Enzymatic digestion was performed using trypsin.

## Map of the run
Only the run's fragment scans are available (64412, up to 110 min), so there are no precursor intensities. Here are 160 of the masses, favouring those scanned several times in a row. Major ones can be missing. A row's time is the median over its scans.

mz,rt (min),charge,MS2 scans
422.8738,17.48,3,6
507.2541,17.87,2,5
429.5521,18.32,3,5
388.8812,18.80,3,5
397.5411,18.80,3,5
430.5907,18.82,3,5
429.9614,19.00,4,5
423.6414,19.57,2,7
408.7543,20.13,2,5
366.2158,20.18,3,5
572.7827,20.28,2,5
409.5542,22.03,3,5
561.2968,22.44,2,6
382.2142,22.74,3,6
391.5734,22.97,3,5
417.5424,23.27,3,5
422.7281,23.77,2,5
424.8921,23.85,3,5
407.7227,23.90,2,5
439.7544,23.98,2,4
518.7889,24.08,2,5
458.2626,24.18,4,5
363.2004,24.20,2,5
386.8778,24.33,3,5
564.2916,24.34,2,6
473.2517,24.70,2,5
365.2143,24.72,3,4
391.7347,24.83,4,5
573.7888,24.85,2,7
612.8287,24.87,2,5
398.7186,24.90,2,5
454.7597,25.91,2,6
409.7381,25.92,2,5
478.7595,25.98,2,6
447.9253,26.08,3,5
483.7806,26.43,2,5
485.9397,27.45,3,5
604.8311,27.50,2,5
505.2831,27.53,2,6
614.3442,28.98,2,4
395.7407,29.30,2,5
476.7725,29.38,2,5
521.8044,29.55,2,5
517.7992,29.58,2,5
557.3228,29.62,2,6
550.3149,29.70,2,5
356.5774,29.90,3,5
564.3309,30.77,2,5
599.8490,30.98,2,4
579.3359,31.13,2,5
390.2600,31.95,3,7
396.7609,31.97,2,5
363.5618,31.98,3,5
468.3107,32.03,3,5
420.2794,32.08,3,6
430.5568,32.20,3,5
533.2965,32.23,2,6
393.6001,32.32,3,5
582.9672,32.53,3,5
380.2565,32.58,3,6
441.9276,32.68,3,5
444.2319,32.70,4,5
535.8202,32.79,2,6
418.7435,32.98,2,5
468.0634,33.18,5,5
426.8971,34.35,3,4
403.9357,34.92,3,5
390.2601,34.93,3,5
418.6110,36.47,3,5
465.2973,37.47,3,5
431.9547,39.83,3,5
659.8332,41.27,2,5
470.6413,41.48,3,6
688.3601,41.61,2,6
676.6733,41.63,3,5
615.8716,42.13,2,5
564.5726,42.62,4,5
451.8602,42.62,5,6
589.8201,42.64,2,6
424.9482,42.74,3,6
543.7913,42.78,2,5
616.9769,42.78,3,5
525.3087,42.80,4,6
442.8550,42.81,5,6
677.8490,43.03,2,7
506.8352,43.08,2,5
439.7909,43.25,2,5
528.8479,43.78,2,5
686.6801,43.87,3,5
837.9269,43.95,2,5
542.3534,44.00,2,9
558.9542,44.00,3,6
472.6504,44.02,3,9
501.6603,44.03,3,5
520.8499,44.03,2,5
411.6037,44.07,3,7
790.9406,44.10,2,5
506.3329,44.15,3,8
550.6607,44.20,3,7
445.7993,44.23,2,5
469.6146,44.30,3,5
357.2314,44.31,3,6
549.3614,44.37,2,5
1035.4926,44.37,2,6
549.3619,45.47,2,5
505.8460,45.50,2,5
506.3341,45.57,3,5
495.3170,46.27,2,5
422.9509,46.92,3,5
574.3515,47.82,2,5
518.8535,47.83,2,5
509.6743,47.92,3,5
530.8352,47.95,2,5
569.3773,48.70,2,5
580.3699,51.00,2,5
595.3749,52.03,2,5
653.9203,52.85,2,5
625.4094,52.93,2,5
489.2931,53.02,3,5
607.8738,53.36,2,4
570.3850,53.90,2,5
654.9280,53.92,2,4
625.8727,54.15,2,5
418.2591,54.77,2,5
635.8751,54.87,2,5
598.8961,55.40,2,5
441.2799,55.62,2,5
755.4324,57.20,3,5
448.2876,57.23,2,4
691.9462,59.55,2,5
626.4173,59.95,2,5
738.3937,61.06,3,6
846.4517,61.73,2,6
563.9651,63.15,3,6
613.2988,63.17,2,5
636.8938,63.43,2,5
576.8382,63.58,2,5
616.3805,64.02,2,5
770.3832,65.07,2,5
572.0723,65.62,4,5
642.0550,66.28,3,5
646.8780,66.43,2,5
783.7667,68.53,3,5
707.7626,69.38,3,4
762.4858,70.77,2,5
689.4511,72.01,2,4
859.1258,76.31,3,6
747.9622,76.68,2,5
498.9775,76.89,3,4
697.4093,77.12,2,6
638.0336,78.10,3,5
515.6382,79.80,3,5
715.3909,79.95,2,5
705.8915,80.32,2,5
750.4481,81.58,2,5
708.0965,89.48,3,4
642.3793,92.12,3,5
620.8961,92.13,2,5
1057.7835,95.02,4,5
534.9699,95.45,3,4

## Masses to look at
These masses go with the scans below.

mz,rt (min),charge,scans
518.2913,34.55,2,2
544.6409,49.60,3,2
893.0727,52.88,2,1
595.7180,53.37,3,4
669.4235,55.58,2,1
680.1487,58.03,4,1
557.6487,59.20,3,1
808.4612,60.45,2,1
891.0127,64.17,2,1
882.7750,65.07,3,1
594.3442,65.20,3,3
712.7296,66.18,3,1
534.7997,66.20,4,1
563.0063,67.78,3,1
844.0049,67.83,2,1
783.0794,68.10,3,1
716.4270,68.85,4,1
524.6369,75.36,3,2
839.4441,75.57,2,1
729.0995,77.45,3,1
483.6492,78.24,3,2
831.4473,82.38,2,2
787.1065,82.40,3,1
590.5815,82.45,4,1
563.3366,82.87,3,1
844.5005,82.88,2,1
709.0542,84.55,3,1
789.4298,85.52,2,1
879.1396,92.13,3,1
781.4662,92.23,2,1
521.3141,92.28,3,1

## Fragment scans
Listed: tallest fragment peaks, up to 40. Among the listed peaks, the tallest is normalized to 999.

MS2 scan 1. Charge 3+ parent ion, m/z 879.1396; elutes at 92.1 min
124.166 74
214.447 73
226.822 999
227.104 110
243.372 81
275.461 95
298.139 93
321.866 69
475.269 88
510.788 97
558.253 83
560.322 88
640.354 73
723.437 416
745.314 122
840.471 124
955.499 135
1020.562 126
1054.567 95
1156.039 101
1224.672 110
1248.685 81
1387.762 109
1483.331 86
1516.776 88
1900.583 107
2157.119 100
Best hit: [TMTpro]-FLSAPEAVEYGLVDSILTHRN
Probability correct: 90%
What each peak is:
ion	m/z
internal-APE	298.14
y5	640.35
b4	723.44
y7	840.47
y8	955.50
b7	1020.56
y9	1054.57
y11	1224.67
b9	1248.69
y13	1516.78

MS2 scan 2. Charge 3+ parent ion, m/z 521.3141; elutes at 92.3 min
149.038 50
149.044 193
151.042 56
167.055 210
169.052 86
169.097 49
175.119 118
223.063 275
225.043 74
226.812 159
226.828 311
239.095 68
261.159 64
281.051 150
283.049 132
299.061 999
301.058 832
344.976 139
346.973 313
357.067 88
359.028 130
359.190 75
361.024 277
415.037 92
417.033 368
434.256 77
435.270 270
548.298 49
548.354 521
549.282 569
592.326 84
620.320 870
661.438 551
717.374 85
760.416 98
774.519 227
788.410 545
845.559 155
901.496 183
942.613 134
Best hit: [TMTpro]-EDAPALLLFLR
Probability correct: 99%
What each peak is:
ion	m/z
internal-AP	169.10
y1	175.12
internal-LF	261.16
b1	434.26
y3	435.27
y4	548.35
b2	549.28
a3	592.33
b3	620.32
y5	661.44
b4	717.37
a5	760.42
y6	774.52
b5	788.41
y7	845.56
b6	901.50
y8	942.61

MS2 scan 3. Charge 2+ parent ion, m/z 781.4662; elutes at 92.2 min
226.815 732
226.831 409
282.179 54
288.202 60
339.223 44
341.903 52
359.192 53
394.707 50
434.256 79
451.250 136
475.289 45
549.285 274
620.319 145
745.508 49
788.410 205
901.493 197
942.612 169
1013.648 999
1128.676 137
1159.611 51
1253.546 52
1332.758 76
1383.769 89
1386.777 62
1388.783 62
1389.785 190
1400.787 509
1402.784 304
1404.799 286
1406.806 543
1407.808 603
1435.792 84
The same neutral mass as scan 2, in a different charge state and at about the same time. Shared peaks include that scan's b1, b2, b3, b5, b6 and y8.
Best hit: [TMTpro]-EDAPALLLFLR
Probability correct: 99%
What each peak is:
ion	m/z
internal-PAL	282.18
y2	288.20
b1	434.26
b2	549.29
b3	620.32
b5	788.41
b6	901.49
y8	942.61
y9	1013.65
y10	1128.68

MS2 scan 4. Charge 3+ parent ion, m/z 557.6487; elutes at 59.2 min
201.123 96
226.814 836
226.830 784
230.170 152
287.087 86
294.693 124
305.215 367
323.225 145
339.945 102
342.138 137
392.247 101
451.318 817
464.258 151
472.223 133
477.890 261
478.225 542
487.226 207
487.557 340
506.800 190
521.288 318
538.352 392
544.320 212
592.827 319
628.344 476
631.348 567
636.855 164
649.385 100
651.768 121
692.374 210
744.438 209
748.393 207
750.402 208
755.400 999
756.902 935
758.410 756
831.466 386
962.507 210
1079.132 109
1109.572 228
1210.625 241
Best hit: [TMTpro]-RTFMSISGAQIR
Probability correct: 99%
What each peak is:
ion	m/z
cleaved tag	305.22
b5++	464.26
y5	544.32
b8++	592.83
b9++	628.34
y6	631.35
b10++	692.37
y7	744.44
y8	831.47
y9	962.51
y10	1109.57
y11	1210.63

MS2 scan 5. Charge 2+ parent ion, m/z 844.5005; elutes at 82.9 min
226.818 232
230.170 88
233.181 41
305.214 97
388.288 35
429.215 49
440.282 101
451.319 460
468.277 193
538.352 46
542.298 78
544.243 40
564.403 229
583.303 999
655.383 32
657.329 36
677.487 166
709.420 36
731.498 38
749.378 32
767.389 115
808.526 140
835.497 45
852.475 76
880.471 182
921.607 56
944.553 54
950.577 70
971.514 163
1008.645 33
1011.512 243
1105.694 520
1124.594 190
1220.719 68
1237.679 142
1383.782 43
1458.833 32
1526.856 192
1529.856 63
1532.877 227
Best hit: [TMTpro]-YDPSLMLIK[TMTpro]
Probability correct: 99%
What each peak is:
ion	m/z
cleaved tag	305.21
internal-PSLM	429.22
a1	440.28
y1	451.32
b1	468.28
internal-PSLML	542.30
y2	564.40
b2	583.30
internal-PSLMLI	655.38
y3	677.49
b4-H2O	749.38
b4	767.39
y4	808.53
prec-H2O++	835.50
a5	852.48
b5	880.47
y5	921.61
y6	1008.65
b6	1011.51
y7	1105.69
b7	1124.59
y8	1220.72
b8	1237.68

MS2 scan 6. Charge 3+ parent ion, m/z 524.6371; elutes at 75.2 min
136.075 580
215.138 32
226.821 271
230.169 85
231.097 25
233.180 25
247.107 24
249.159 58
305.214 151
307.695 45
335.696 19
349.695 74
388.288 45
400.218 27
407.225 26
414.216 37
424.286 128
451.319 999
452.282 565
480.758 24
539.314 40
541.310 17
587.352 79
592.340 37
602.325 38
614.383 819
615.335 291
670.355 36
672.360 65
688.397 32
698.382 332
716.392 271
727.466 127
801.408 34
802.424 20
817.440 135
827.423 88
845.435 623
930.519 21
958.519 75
Best hit: [TMTpro]-FYTELYK[TMTpro]
Probability correct: 99%
What each peak is:
ion	m/z
immonium Y	136.08
internal-TE	231.10
cleaved tag	305.21
y2++	307.70
a1	424.29
y1	451.32
b1	452.28
a2	587.35
y2	614.38
a3	688.40
b3-H2O	698.38
b3	716.39
y3	727.47
a4	817.44
b4-H2O	827.42
b4	845.44
a5	930.52
b5	958.52

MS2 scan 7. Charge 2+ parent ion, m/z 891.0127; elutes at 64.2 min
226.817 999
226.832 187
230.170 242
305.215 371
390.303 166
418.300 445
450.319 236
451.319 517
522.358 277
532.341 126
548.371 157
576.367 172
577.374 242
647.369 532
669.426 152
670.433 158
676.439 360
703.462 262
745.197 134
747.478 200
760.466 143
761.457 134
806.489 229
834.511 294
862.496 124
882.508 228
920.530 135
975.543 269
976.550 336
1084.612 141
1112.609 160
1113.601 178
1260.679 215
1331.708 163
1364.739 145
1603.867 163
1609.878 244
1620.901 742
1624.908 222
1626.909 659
Best hit: [TMTpro]-INDLTNHFAK[TMTpro]
Probability correct: 99%
What each peak is:
ion	m/z
cleaved tag	305.22
a1	390.30
b1	418.30
y1	451.32
y2	522.36
b2	532.34
b3	647.37
y3	669.43
y4	806.49
prec-NH3++	882.51
y5	920.53
b6	975.54
a7	1084.61
b7	1112.61

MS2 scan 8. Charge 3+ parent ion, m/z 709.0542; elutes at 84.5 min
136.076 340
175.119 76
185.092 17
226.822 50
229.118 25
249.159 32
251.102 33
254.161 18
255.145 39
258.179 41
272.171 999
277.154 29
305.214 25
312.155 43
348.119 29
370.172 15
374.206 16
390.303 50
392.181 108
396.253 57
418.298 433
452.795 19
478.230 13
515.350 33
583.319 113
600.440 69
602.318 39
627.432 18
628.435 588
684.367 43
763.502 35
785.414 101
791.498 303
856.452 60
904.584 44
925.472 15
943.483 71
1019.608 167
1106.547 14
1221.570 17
Best hit: [TMTpro]-LPIYLDYSATTPVDPR
Probability correct: 99%
What each peak is:
ion	m/z
immonium Y	136.08
y1	175.12
internal-LD	229.12
internal-IY-CO	249.16
internal-YS	251.10
y2-H2O	254.16
y2-NH3	255.15
y2	272.17
internal-IY	277.15
cleaved tag	305.21
internal-PVD	312.16
y3-NH3	370.17
internal-PIY	374.21
a1	390.30
internal-YLD	392.18
b1	418.30
b2	515.35
y5	583.32
a3	600.44
internal-PIYLD	602.32
b3	628.44
y6	684.37
a4	763.50
y7	785.41
b4	791.50
y8	856.45
b5	904.58
y9-H2O	925.47
y9	943.48
b6	1019.61
y10	1106.55
y11	1221.57

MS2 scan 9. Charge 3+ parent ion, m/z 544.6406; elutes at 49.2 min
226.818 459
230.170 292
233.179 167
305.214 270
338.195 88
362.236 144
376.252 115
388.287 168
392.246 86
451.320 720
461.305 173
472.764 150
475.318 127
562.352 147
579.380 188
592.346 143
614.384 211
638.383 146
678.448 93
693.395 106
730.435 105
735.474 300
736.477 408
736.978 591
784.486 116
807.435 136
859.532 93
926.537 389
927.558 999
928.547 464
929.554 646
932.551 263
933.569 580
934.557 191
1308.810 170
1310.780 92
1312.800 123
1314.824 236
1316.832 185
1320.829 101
Best hit: [TMTpro]-GVMTNM[Oxidation]VQK[TMTpro]
Probability correct: 99%
What each peak is:
ion	m/z
cleaved tag	305.21
b1	362.24
y1	451.32
b2	461.31
y2-NH3	562.35
y2	579.38
b3	592.35
y3	678.45
b4	693.40
b5	807.44

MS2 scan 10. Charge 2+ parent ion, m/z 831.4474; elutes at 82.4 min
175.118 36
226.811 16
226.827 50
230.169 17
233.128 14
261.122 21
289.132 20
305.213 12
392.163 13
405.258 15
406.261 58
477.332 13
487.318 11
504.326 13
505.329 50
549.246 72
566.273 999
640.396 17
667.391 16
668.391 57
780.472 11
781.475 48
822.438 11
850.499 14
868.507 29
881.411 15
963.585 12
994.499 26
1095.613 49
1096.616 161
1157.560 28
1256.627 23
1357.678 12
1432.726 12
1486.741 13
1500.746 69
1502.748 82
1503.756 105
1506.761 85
Best hit: [TMTpro]-TVYLSLDPYMR
Probability correct: 99%
What each peak is:
ion	m/z
y1	175.12
internal-PY-CO	233.13
internal-PY	261.12
y2-NH3	289.13
cleaved tag	305.21
internal-PYM	392.16
b1	406.26
a2	477.33
b2-H2O	487.32
b2	505.33
y4-NH3	549.25
y4	566.27
a3	640.40
b3	668.39
b4	781.48
prec-H2O++	822.44
b5-H2O	850.50
b5	868.51
y7	881.41
b6-H2O	963.59
y8	994.50
b7	1096.62
y9	1157.56
y10	1256.63

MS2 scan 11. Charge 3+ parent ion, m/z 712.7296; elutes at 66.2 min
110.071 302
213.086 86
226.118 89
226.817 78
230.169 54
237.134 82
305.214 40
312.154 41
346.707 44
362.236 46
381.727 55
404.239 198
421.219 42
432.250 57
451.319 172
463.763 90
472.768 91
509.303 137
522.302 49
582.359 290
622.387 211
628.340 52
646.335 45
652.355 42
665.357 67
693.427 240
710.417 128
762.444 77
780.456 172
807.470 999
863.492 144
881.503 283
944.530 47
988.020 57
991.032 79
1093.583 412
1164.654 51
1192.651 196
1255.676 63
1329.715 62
Best hit: [TMTpro]-GFLASTPDVHPQMK[TMTpro]
Probability correct: 99%
What each peak is:
ion	m/z
immonium H	110.07
internal-PD	213.09
internal-PQ	226.12
internal-VH	237.13
cleaved tag	305.21
internal-PDV	312.15
b1	362.24
y4++	404.24
y1	451.32
y5++	472.77
b2	509.30
y6++	522.30
y2	582.36
b3	622.39
y8++	628.34
b10++	665.36
b4	693.43
y3	710.42
b5-H2O	762.44
b5	780.46
y4	807.47
b6-H2O	863.49
b6	881.50
y5	944.53
b8	1093.58
a9	1164.65
b9	1192.65
y8	1255.68
b10	1329.72

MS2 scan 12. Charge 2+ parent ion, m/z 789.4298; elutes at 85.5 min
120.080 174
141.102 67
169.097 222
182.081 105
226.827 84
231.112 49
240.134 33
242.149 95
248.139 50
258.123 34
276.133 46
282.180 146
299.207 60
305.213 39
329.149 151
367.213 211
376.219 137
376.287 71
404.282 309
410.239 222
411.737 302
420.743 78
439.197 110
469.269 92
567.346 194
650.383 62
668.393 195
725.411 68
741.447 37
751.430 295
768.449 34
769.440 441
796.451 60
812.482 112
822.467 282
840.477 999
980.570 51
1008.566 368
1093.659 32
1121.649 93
Best hit: [TMTpro]-VYTTAPALQFY
Probability correct: 99%
What each peak is:
ion	m/z
immonium F	120.08
internal-AP-CO	141.10
internal-AP	169.10
y1	182.08
internal-APA	240.13
internal-LQ	242.15
internal-QF-CO	248.14
internal-QF	276.13
internal-PAL	282.18
cleaved tag	305.21
y2	329.15
a1	376.29
b1	404.28
internal-PALQ	410.24
y3-H2O	439.20
b2	567.35
b3-H2O	650.38
b3	668.39
a4	741.45
b4-H2O	751.43
b4	769.44
a5	812.48
b5-H2O	822.47
b5	840.48
a7	980.57
b7	1008.57
a8	1093.66
b8	1121.65

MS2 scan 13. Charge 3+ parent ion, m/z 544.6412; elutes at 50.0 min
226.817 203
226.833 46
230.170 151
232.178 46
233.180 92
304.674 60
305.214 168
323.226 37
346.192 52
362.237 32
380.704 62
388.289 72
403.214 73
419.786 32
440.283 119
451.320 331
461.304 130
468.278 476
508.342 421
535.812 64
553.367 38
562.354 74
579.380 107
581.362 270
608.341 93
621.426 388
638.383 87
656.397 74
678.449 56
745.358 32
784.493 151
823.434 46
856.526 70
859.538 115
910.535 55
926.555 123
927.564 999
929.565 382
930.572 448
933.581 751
The same precursor as scan 9. A modification may sit on another residue here, which would move the fragments between the two sites. Shared peaks include that scan's b1, b2, y1, y2 and y3.
Best hit: [TMTpro]-GVM[Oxidation]TNMVQK[TMTpro]
Probability correct: 90%
What each peak is:
ion	m/z
cleaved tag	305.21
b1	362.24
y1	451.32
b2	461.30
y2-NH3	562.35
y2	579.38
b3	608.34
y3	678.45
b5	823.43

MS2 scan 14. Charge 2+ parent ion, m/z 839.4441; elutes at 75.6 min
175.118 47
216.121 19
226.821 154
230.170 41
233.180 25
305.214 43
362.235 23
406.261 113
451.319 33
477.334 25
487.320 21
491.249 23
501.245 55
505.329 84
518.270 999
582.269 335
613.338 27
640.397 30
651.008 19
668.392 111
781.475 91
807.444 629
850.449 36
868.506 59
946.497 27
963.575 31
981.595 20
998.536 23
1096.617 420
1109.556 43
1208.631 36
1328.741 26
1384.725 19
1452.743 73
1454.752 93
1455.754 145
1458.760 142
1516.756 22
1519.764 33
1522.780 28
Relative to scan 10, the neutral mass is about 15.99 Da heavier. The peaks in common include that scan's b1, b2, b3, b4, b5, b7 and y1. Moved by the same mass: that scan's y4 to 582.27.
Best hit: [TMTpro]-TVYLSLDPYM[Oxidation]R
Probability correct: 99%
What each peak is:
ion	m/z
y1	175.12
cleaved tag	305.21
b1	406.26
a2	477.33
b2-H2O	487.32
b2	505.33
y4-CH4SO	518.27
y4	582.27
a3	640.40
b3	668.39
b4	781.48
prec-CH4SO++	807.44
b5	868.51
y8-CH4SO	946.50
b6-H2O	963.58
b6	981.60
b7	1096.62
y9-CH4SO	1109.56
y10-CH4SO	1208.63

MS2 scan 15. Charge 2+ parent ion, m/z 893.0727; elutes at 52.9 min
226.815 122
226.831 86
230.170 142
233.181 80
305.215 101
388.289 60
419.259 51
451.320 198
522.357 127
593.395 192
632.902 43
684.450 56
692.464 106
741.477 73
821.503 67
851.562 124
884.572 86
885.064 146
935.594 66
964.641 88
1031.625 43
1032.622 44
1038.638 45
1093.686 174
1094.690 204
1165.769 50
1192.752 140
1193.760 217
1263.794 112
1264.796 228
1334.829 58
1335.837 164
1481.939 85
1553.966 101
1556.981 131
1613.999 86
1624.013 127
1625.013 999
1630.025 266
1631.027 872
Best hit: [TMTpro]-NK[TMTpro]LEVAAK[TMTpro]
Probability correct: 99%
What each peak is:
ion	m/z
cleaved tag	305.22
b1	419.26
y1	451.32
y2	522.36
y3	593.40
y4	692.46
y5	821.50
b2	851.56
b3	964.64
b4	1093.69
b4 isotope	1094.69
b5	1192.75
b6	1263.79
b7	1334.83

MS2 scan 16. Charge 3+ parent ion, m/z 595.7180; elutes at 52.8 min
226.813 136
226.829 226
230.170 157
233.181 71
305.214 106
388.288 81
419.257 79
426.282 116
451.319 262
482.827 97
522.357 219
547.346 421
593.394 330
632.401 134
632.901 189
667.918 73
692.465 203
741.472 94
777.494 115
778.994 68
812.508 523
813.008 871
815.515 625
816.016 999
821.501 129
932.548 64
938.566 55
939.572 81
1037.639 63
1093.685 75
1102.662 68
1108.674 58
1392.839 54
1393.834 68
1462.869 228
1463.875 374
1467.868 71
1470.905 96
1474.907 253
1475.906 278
The same neutral mass as scan 15, at another charge and at about the same time. Shared peaks include scan 15's b1, b4, y1, y2, y3, y4 and y5.
Best hit: [TMTpro]-NK[TMTpro]LEVAAK[TMTpro]
Probability correct: 99%
What each peak is:
ion	m/z
cleaved tag	305.21
b1	419.26
b2++	426.28
y1	451.32
b3++	482.83
y2	522.36
b4++	547.35
y3	593.39
b6++	632.40
b6++ isotope	632.90
b7++	667.92
y4	692.47
y5	821.50
b4	1093.69

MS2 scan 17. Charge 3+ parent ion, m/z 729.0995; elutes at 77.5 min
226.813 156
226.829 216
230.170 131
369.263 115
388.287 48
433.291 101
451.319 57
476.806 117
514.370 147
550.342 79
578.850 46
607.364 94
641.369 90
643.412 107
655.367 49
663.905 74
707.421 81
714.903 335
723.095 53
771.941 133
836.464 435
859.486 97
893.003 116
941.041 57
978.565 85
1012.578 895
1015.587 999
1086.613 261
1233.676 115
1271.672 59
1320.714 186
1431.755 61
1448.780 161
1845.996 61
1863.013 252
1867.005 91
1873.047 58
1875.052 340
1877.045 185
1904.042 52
Best hit: [TMTpro]-K[TMTpro]QSFGGLSEEILLR
Probability correct: 99%
What each peak is:
ion	m/z
b1++	369.26
b2++	433.29
b3++	476.81
y4	514.37
b4++	550.34
b5++	578.85
b6++	607.36
y5	643.41
b7++	663.91
b8++	707.42
prec-H2O+++	723.10
b9++	771.94
b10++	836.46
y7	859.49
b11++	893.00
b12-NH3++	941.04
y10	1086.61
y11	1233.68
y12	1320.71
y13-NH3	1431.76
y13	1448.78

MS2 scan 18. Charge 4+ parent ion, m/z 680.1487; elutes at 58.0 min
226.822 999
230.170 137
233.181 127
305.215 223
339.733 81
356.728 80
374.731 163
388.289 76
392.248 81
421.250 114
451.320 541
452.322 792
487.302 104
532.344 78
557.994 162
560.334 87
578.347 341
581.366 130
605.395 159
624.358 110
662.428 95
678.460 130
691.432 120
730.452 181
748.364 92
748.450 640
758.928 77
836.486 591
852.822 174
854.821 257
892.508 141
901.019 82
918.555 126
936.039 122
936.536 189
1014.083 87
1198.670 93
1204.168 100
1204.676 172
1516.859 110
Best hit: [TMTpro]-SVSLGVAQPDAYK[TMTpro]DK[TMTpro]AR
Probability correct: 99%
What each peak is:
ion	m/z
y3+++	226.82
cleaved tag	305.22
y3++	339.73
b1	392.25
y7+++	487.30
y9+++	557.99
b3-H2O	560.33
b3	578.35
y11+++	624.36
y3	678.46
b4	691.43
y7++	730.45
b5	748.45
y9++	836.49
b7	918.56
y11++	936.04
y11++ isotope	936.54
y13++	1014.08

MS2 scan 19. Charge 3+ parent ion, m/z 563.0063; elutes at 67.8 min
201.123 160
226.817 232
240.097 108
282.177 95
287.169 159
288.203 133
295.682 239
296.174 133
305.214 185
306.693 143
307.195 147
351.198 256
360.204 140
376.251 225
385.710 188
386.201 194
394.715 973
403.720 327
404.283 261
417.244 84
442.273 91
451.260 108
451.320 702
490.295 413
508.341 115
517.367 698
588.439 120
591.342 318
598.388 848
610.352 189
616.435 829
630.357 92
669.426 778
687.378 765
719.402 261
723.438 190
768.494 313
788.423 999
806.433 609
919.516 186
Best hit: [TMTpro]-ANTQSLVAFK[TMTpro]
Probability correct: 99%
What each peak is:
ion	m/z
internal-SL	201.12
cleaved tag	305.21
b1	376.25
y1	451.32
b2	490.30
b3	591.34
y2	598.39
y3	669.43
b4	719.40
y4	768.49
b5-H2O	788.42
b5	806.43
b6	919.52

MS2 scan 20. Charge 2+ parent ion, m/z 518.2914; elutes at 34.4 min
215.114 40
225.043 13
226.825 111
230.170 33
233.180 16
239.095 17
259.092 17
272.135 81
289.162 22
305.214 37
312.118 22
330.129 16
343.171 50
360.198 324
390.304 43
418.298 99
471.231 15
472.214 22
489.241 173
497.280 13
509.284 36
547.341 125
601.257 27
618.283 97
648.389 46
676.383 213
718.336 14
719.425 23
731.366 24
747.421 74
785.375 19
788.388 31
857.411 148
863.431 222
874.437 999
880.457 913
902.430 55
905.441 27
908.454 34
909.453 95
Best hit: [TMTpro]-IEEAGGR
Probability correct: 99%
What each peak is:
ion	m/z
y2-NH3	215.11
y3-NH3	272.14
y3	289.16
cleaved tag	305.21
internal-EEA-H2O	312.12
internal-EEA	330.13
y4-NH3	343.17
y4	360.20
a1	390.30
b1	418.30
y5-H2O	471.23
y5-NH3	472.21
y5	489.24
prec-H2O++	509.28
b2	547.34
y6-NH3	601.26
y6	618.28
a3	648.39
b3	676.38
a4	719.43
b4	747.42

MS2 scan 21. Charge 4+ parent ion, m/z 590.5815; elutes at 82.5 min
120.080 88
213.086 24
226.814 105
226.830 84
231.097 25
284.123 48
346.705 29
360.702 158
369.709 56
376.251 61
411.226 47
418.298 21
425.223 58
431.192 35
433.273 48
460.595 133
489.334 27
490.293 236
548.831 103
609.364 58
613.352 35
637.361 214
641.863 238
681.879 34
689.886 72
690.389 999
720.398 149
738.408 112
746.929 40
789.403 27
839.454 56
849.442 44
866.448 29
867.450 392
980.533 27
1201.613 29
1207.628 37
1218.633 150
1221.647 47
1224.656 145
Best hit: [TMTpro]-AGGFTEIPGEFWVGK[TMTpro]R
Probability correct: 99%
What each peak is:
ion	m/z
immonium F	120.08
internal-TE-H2O	213.09
internal-TE	231.10
internal-PGE	284.12
b1	376.25
internal-PGEF	431.19
b2	433.27
y9+++	460.60
b3	490.29
y6++	548.83
a4	609.36
y7++	613.35
b4	637.36
y8++	641.86
y9-NH3++	681.88
y9++	690.39
b5-H2O	720.40
b5	738.41
y10++	746.93
a6	839.45
b6-H2O	849.44
b6	867.45
b7	980.53

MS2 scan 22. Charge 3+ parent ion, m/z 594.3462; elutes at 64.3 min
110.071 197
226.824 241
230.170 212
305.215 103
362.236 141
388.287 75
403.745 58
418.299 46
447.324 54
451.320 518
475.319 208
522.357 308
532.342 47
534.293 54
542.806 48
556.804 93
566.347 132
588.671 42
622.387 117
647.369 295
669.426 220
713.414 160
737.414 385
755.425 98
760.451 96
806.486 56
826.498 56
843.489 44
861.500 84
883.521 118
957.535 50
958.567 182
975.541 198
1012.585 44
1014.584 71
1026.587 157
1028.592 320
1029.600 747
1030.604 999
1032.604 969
The same neutral mass as scan 7, in a different charge state and at about the same time. The peaks in common include that scan's b1, b2, b3, b6, y1, y2, y3 and y4.
Best hit: [TMTpro]-INDLTNHFAK[TMTpro]
Probability correct: 99%
What each peak is:
ion	m/z
immonium H	110.07
cleaved tag	305.22
y4++	403.75
b1	418.30
y1	451.32
y2	522.36
b2	532.34
b7++	556.80
prec-NH3+++	588.67
b3	647.37
y3	669.43
b4	760.45
y4	806.49
b5-H2O	843.49
b5	861.50
b6-H2O	957.54
b6	975.54

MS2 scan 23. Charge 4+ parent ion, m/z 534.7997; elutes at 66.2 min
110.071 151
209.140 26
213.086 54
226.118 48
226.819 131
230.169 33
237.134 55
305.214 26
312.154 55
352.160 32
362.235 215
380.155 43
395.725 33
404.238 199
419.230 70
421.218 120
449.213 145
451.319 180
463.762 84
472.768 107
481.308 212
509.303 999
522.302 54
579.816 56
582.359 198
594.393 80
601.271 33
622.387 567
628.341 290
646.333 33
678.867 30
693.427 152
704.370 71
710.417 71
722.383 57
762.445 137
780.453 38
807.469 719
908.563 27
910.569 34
Same neutral mass as scan 11, at another charge and at about the same time. Recurring here: that scan's y1, y2, y3, y4, y4++, y5++, y6++ and y8++.
Best hit: [TMTpro]-GFLASTPDVHPQMK[TMTpro]
Probability correct: 99%
What each peak is:
ion	m/z
immonium H	110.07
internal-VH-CO	209.14
internal-PD	213.09
internal-PQ	226.12
internal-VH	237.13
cleaved tag	305.21
internal-PDV	312.15
internal-DVH	352.16
b1	362.24
y4-NH3++	395.73
y4++	404.24
y8+++	419.23
internal-PDVH	449.21
y1	451.32
y5++	472.77
a2	481.31
b2	509.30
y6++	522.30
y7++	579.82
y2	582.36
a3	594.39
b3	622.39
y8++	628.34
y9++	678.87
b4	693.43
y3	710.42
y10++	722.38
b5-H2O	762.45
b5	780.45
y4	807.47

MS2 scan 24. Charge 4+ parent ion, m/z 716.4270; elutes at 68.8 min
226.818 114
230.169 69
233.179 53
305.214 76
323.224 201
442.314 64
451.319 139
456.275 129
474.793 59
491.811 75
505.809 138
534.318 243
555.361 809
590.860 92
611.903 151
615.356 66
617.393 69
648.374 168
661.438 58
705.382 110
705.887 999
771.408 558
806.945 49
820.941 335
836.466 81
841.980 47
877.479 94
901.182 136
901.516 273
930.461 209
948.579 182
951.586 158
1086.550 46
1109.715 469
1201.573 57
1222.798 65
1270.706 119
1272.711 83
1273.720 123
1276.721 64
Best hit: no reliable match
Several fragments fit a peptide of similar m/z: [TMTpro]-DTTTIIDGVGEEAAIQGR [z=3] - y6 615.36, b5 836.47, y9 930.46, y11 1086.55, y12 1201.57

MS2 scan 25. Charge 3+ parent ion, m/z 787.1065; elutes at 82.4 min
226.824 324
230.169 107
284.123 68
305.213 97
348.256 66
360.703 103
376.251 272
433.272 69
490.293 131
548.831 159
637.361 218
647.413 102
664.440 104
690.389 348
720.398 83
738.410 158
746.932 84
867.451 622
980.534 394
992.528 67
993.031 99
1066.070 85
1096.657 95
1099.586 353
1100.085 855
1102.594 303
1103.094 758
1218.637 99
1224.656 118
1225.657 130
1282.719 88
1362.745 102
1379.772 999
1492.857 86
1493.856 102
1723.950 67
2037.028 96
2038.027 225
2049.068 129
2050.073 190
Same neutral mass as scan 21, at another charge and at about the same time. Recurring here: scan 21's b3, b4, b5, b6, b7, y6++, y9++ and y10++.
Best hit: [TMTpro]-AGGFTEIPGEFWVGK[TMTpro]R
Probability correct: 99%
What each peak is:
ion	m/z
internal-PGE	284.12
cleaved tag	305.21
a1	348.26
b1	376.25
b2	433.27
b3	490.29
y6++	548.83
b4	637.36
y3-NH3	647.41
y3	664.44
y9++	690.39
b5-H2O	720.40
b5	738.41
y10++	746.93
b6	867.45
b7	980.53
y15++	992.53
y15++ isotope	993.03
y6	1096.66
y8	1282.72
y9-NH3	1362.75
y9	1379.77
y10	1492.86
y10 isotope	1493.86

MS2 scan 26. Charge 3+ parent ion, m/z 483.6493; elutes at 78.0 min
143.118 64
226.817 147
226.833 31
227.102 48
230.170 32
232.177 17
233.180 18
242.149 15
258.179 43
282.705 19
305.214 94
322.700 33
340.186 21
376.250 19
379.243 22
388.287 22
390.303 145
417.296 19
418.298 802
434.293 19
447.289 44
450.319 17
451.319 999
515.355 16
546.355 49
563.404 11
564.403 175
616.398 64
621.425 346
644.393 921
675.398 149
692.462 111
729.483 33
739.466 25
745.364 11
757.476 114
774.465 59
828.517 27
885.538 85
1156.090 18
Best hit: [TMTpro]-IPELAGIK[TMTpro]
Probability correct: 99%
What each peak is:
ion	m/z
internal-PE	227.10
internal-LAG	242.15
y2++	282.71
cleaved tag	305.21
internal-PEL	340.19
a1	390.30
b1	418.30
y1-NH3	434.29
y1	451.32
b2	515.36
y2	564.40
a3	616.40
y3	621.43
b3	644.39
y4	692.46
a4	729.48
b4-H2O	739.47
b4	757.48
b5	828.52
b6	885.54

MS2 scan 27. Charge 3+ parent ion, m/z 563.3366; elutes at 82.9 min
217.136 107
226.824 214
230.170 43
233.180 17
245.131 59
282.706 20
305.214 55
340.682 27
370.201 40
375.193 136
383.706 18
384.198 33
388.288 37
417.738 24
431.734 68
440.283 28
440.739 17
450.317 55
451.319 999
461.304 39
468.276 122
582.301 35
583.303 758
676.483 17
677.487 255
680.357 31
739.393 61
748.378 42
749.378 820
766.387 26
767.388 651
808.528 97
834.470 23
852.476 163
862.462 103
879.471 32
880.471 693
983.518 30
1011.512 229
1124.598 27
The same neutral mass as scan 5, in a different charge state and at about the same time. Recurring here: that scan's b2, b4, b5, b6, b7, y1, y3 and y4.
Best hit: [TMTpro]-YDPSLMLIK[TMTpro]
Probability correct: 99%
What each peak is:
ion	m/z
internal-LM-CO	217.14
internal-LM	245.13
y2++	282.71
cleaved tag	305.21
a1	440.28
y1	451.32
b1	468.28
b2	583.30
y3	677.49
b3	680.36
a4	739.39
b4-H2O	749.38
b4	767.39
y4	808.53
a5	852.48
b5-H2O	862.46
b5	880.47
a6	983.52
b6	1011.51
b7	1124.60

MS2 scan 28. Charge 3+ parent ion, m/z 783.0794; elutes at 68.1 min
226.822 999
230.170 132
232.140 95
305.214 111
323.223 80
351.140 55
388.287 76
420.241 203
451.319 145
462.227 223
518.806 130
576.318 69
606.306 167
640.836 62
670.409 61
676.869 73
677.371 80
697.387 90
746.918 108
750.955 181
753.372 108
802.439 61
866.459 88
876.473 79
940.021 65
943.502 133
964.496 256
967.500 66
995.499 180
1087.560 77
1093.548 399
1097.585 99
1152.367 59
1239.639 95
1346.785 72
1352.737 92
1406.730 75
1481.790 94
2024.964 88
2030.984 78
Best hit: [TMTpro]-N[Deamidated]GEFIEITEK[TMTpro]DTEGR
Probability correct: 99%
What each peak is:
ion	m/z
y2	232.14
cleaved tag	305.21
b1	420.24
y4	462.23
b3	606.31
y9++	676.87
y9++ isotope	677.37
b4	753.37
b5	866.46
b11++	943.50
y14++	964.50
a6	967.50
b6	995.50
y8	1239.64
y9	1352.74
y10	1481.79

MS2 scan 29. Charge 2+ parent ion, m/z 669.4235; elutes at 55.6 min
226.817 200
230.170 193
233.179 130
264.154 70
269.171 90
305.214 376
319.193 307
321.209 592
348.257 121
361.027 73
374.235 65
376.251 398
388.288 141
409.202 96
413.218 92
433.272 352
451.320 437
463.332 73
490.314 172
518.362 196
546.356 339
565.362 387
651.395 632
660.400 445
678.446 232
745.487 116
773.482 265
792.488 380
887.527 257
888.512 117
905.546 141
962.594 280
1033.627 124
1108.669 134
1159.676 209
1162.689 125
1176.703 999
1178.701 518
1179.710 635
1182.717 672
Best hit: [TMTpro]-AGINLNK[TMTpro]
Probability correct: 90%
Other contenders: [TMTpro]-AGININK[TMTpro] (confidence 5%)
What each peak is (best match):
ion	m/z
cleaved tag	305.21
a1	348.26
b1	376.25
b2	433.27
y1	451.32
a3	518.36
b3	546.36
y2	565.36
b4	660.40
y3	678.45
a5	745.49
b5	773.48
y4	792.49
b6	887.53
y6	962.59

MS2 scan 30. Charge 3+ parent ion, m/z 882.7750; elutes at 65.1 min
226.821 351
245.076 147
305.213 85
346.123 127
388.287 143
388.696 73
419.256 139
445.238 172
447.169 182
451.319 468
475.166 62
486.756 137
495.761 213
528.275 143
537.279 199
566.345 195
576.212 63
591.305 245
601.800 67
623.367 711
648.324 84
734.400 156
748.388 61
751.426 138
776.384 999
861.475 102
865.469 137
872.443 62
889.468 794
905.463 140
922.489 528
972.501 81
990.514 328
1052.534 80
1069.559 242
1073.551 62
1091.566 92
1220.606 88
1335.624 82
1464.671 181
Best hit: [TMTpro]-NGDGQITTEDELFGNQGDK[TMTpro]
Probability correct: 99%
What each peak is:
ion	m/z
internal-ED	245.08
cleaved tag	305.21
internal-TED	346.12
b1	419.26
internal-TTED	447.17
y1	451.32
internal-TEDE	475.17
y2	566.35
b3	591.31
y3	623.37
b4	648.32
y4-NH3	734.40
a5	748.39
y4	751.43
b5	776.38
a6	861.48
y5	865.47
b6-NH3	872.44
b6	889.47
y6-NH3	905.46
y6	922.49
b7-H2O	972.50
b7	990.51
y7-NH3	1052.53
y7	1069.56
b8-H2O	1073.55
b8	1091.57
b9	1220.61
b10	1335.62
b11	1464.67

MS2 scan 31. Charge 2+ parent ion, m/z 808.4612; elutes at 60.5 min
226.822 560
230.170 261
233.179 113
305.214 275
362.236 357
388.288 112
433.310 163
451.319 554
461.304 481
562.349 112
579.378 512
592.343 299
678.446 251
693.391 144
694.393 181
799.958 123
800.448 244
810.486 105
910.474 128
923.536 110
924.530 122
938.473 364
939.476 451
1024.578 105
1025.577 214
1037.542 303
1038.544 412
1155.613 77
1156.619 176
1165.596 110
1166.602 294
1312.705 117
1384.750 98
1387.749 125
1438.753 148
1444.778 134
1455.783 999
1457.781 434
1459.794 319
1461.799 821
Compared with scan 9, this peptide measures about 15.99 Da lighter. The peaks in common include that scan's b1, b2, b3, b4, y1, y2 and y3.
Best hit: [TMTpro]-GVMTNMVQK[TMTpro]
Probability correct: 99%
What each peak is:
ion	m/z
cleaved tag	305.21
b1	362.24
a2	433.31
y1	451.32
b2	461.30
y2-NH3	562.35
y2	579.38
b3	592.34
y3	678.45
b4	693.39
a6	910.47
y5	923.54
b6	938.47
y6	1024.58
b7	1037.54
y7	1155.61
b8	1165.60

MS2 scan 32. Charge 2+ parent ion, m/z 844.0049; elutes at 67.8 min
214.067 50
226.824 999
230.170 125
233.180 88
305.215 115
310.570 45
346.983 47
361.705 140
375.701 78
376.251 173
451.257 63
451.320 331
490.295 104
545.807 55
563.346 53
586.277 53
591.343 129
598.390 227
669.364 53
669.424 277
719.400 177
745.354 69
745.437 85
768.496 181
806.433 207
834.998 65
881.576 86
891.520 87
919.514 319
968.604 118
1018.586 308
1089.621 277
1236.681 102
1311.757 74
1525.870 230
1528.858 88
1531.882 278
Same neutral mass as scan 19, in a different charge state and at about the same time. Recurring here: that scan's b3, b4, b5, b6, y1, y2, y3 and y4.
Best hit: [TMTpro]-ANTQSLVAFK[TMTpro]
Probability correct: 99%
What each peak is:
ion	m/z
cleaved tag	305.22
b1	376.25
y1	451.32
b2	490.30
a3	563.35
b3	591.34
y2	598.39
y3	669.42
b4	719.40
y4	768.50
b5	806.43
prec-H2O++	835.00
y5	881.58
a6	891.52
b6	919.51
y6	968.60
b7	1018.59
b8	1089.62
b9	1236.68
y9	1311.76

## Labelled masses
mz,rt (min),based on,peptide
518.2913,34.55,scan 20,[TMTpro]-IEEAGGR
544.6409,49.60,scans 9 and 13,[TMTpro]-GVMTNM[Oxidation]VQK[TMTpro]
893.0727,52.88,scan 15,[TMTpro]-NK[TMTpro]LEVAAK[TMTpro]
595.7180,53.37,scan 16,[TMTpro]-NK[TMTpro]LEVAAK[TMTpro]
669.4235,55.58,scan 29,[TMTpro]-AGINLNK[TMTpro]
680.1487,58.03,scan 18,[TMTpro]-SVSLGVAQPDAYK[TMTpro]DK[TMTpro]AR
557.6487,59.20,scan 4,[TMTpro]-RTFMSISGAQIR
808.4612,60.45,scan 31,[TMTpro]-GVMTNMVQK[TMTpro]
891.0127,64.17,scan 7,[TMTpro]-INDLTNHFAK[TMTpro]
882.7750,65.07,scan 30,[TMTpro]-NGDGQITTEDELFGNQGDK[TMTpro]
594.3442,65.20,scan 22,[TMTpro]-INDLTNHFAK[TMTpro]
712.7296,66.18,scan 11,[TMTpro]-GFLASTPDVHPQMK[TMTpro]
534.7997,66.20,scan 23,[TMTpro]-GFLASTPDVHPQMK[TMTpro]
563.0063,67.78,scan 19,[TMTpro]-ANTQSLVAFK[TMTpro]
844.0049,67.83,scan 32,[TMTpro]-ANTQSLVAFK[TMTpro]
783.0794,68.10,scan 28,[TMTpro]-N[Deamidated]GEFIEITEK[TMTpro]DTEGR
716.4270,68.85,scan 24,not assigned
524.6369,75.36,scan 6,[TMTpro]-FYTELYK[TMTpro]
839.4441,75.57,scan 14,[TMTpro]-TVYLSLDPYM[Oxidation]R
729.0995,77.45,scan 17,[TMTpro]-K[TMTpro]QSFGGLSEEILLR
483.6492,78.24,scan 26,[TMTpro]-IPELAGIK[TMTpro]
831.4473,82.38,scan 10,[TMTpro]-TVYLSLDPYMR
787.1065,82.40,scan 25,[TMTpro]-AGGFTEIPGEFWVGK[TMTpro]R
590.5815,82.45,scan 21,[TMTpro]-AGGFTEIPGEFWVGK[TMTpro]R
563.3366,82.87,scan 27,[TMTpro]-YDPSLMLIK[TMTpro]
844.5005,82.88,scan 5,[TMTpro]-YDPSLMLIK[TMTpro]
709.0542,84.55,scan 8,[TMTpro]-LPIYLDYSATTPVDPR
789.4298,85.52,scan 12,[TMTpro]-VYTTAPALQFY
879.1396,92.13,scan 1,[TMTpro]-FLSAPEAVEYGLVDSILTHRN
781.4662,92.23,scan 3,[TMTpro]-EDAPALLLFLR
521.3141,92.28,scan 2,[TMTpro]-EDAPALLLFLR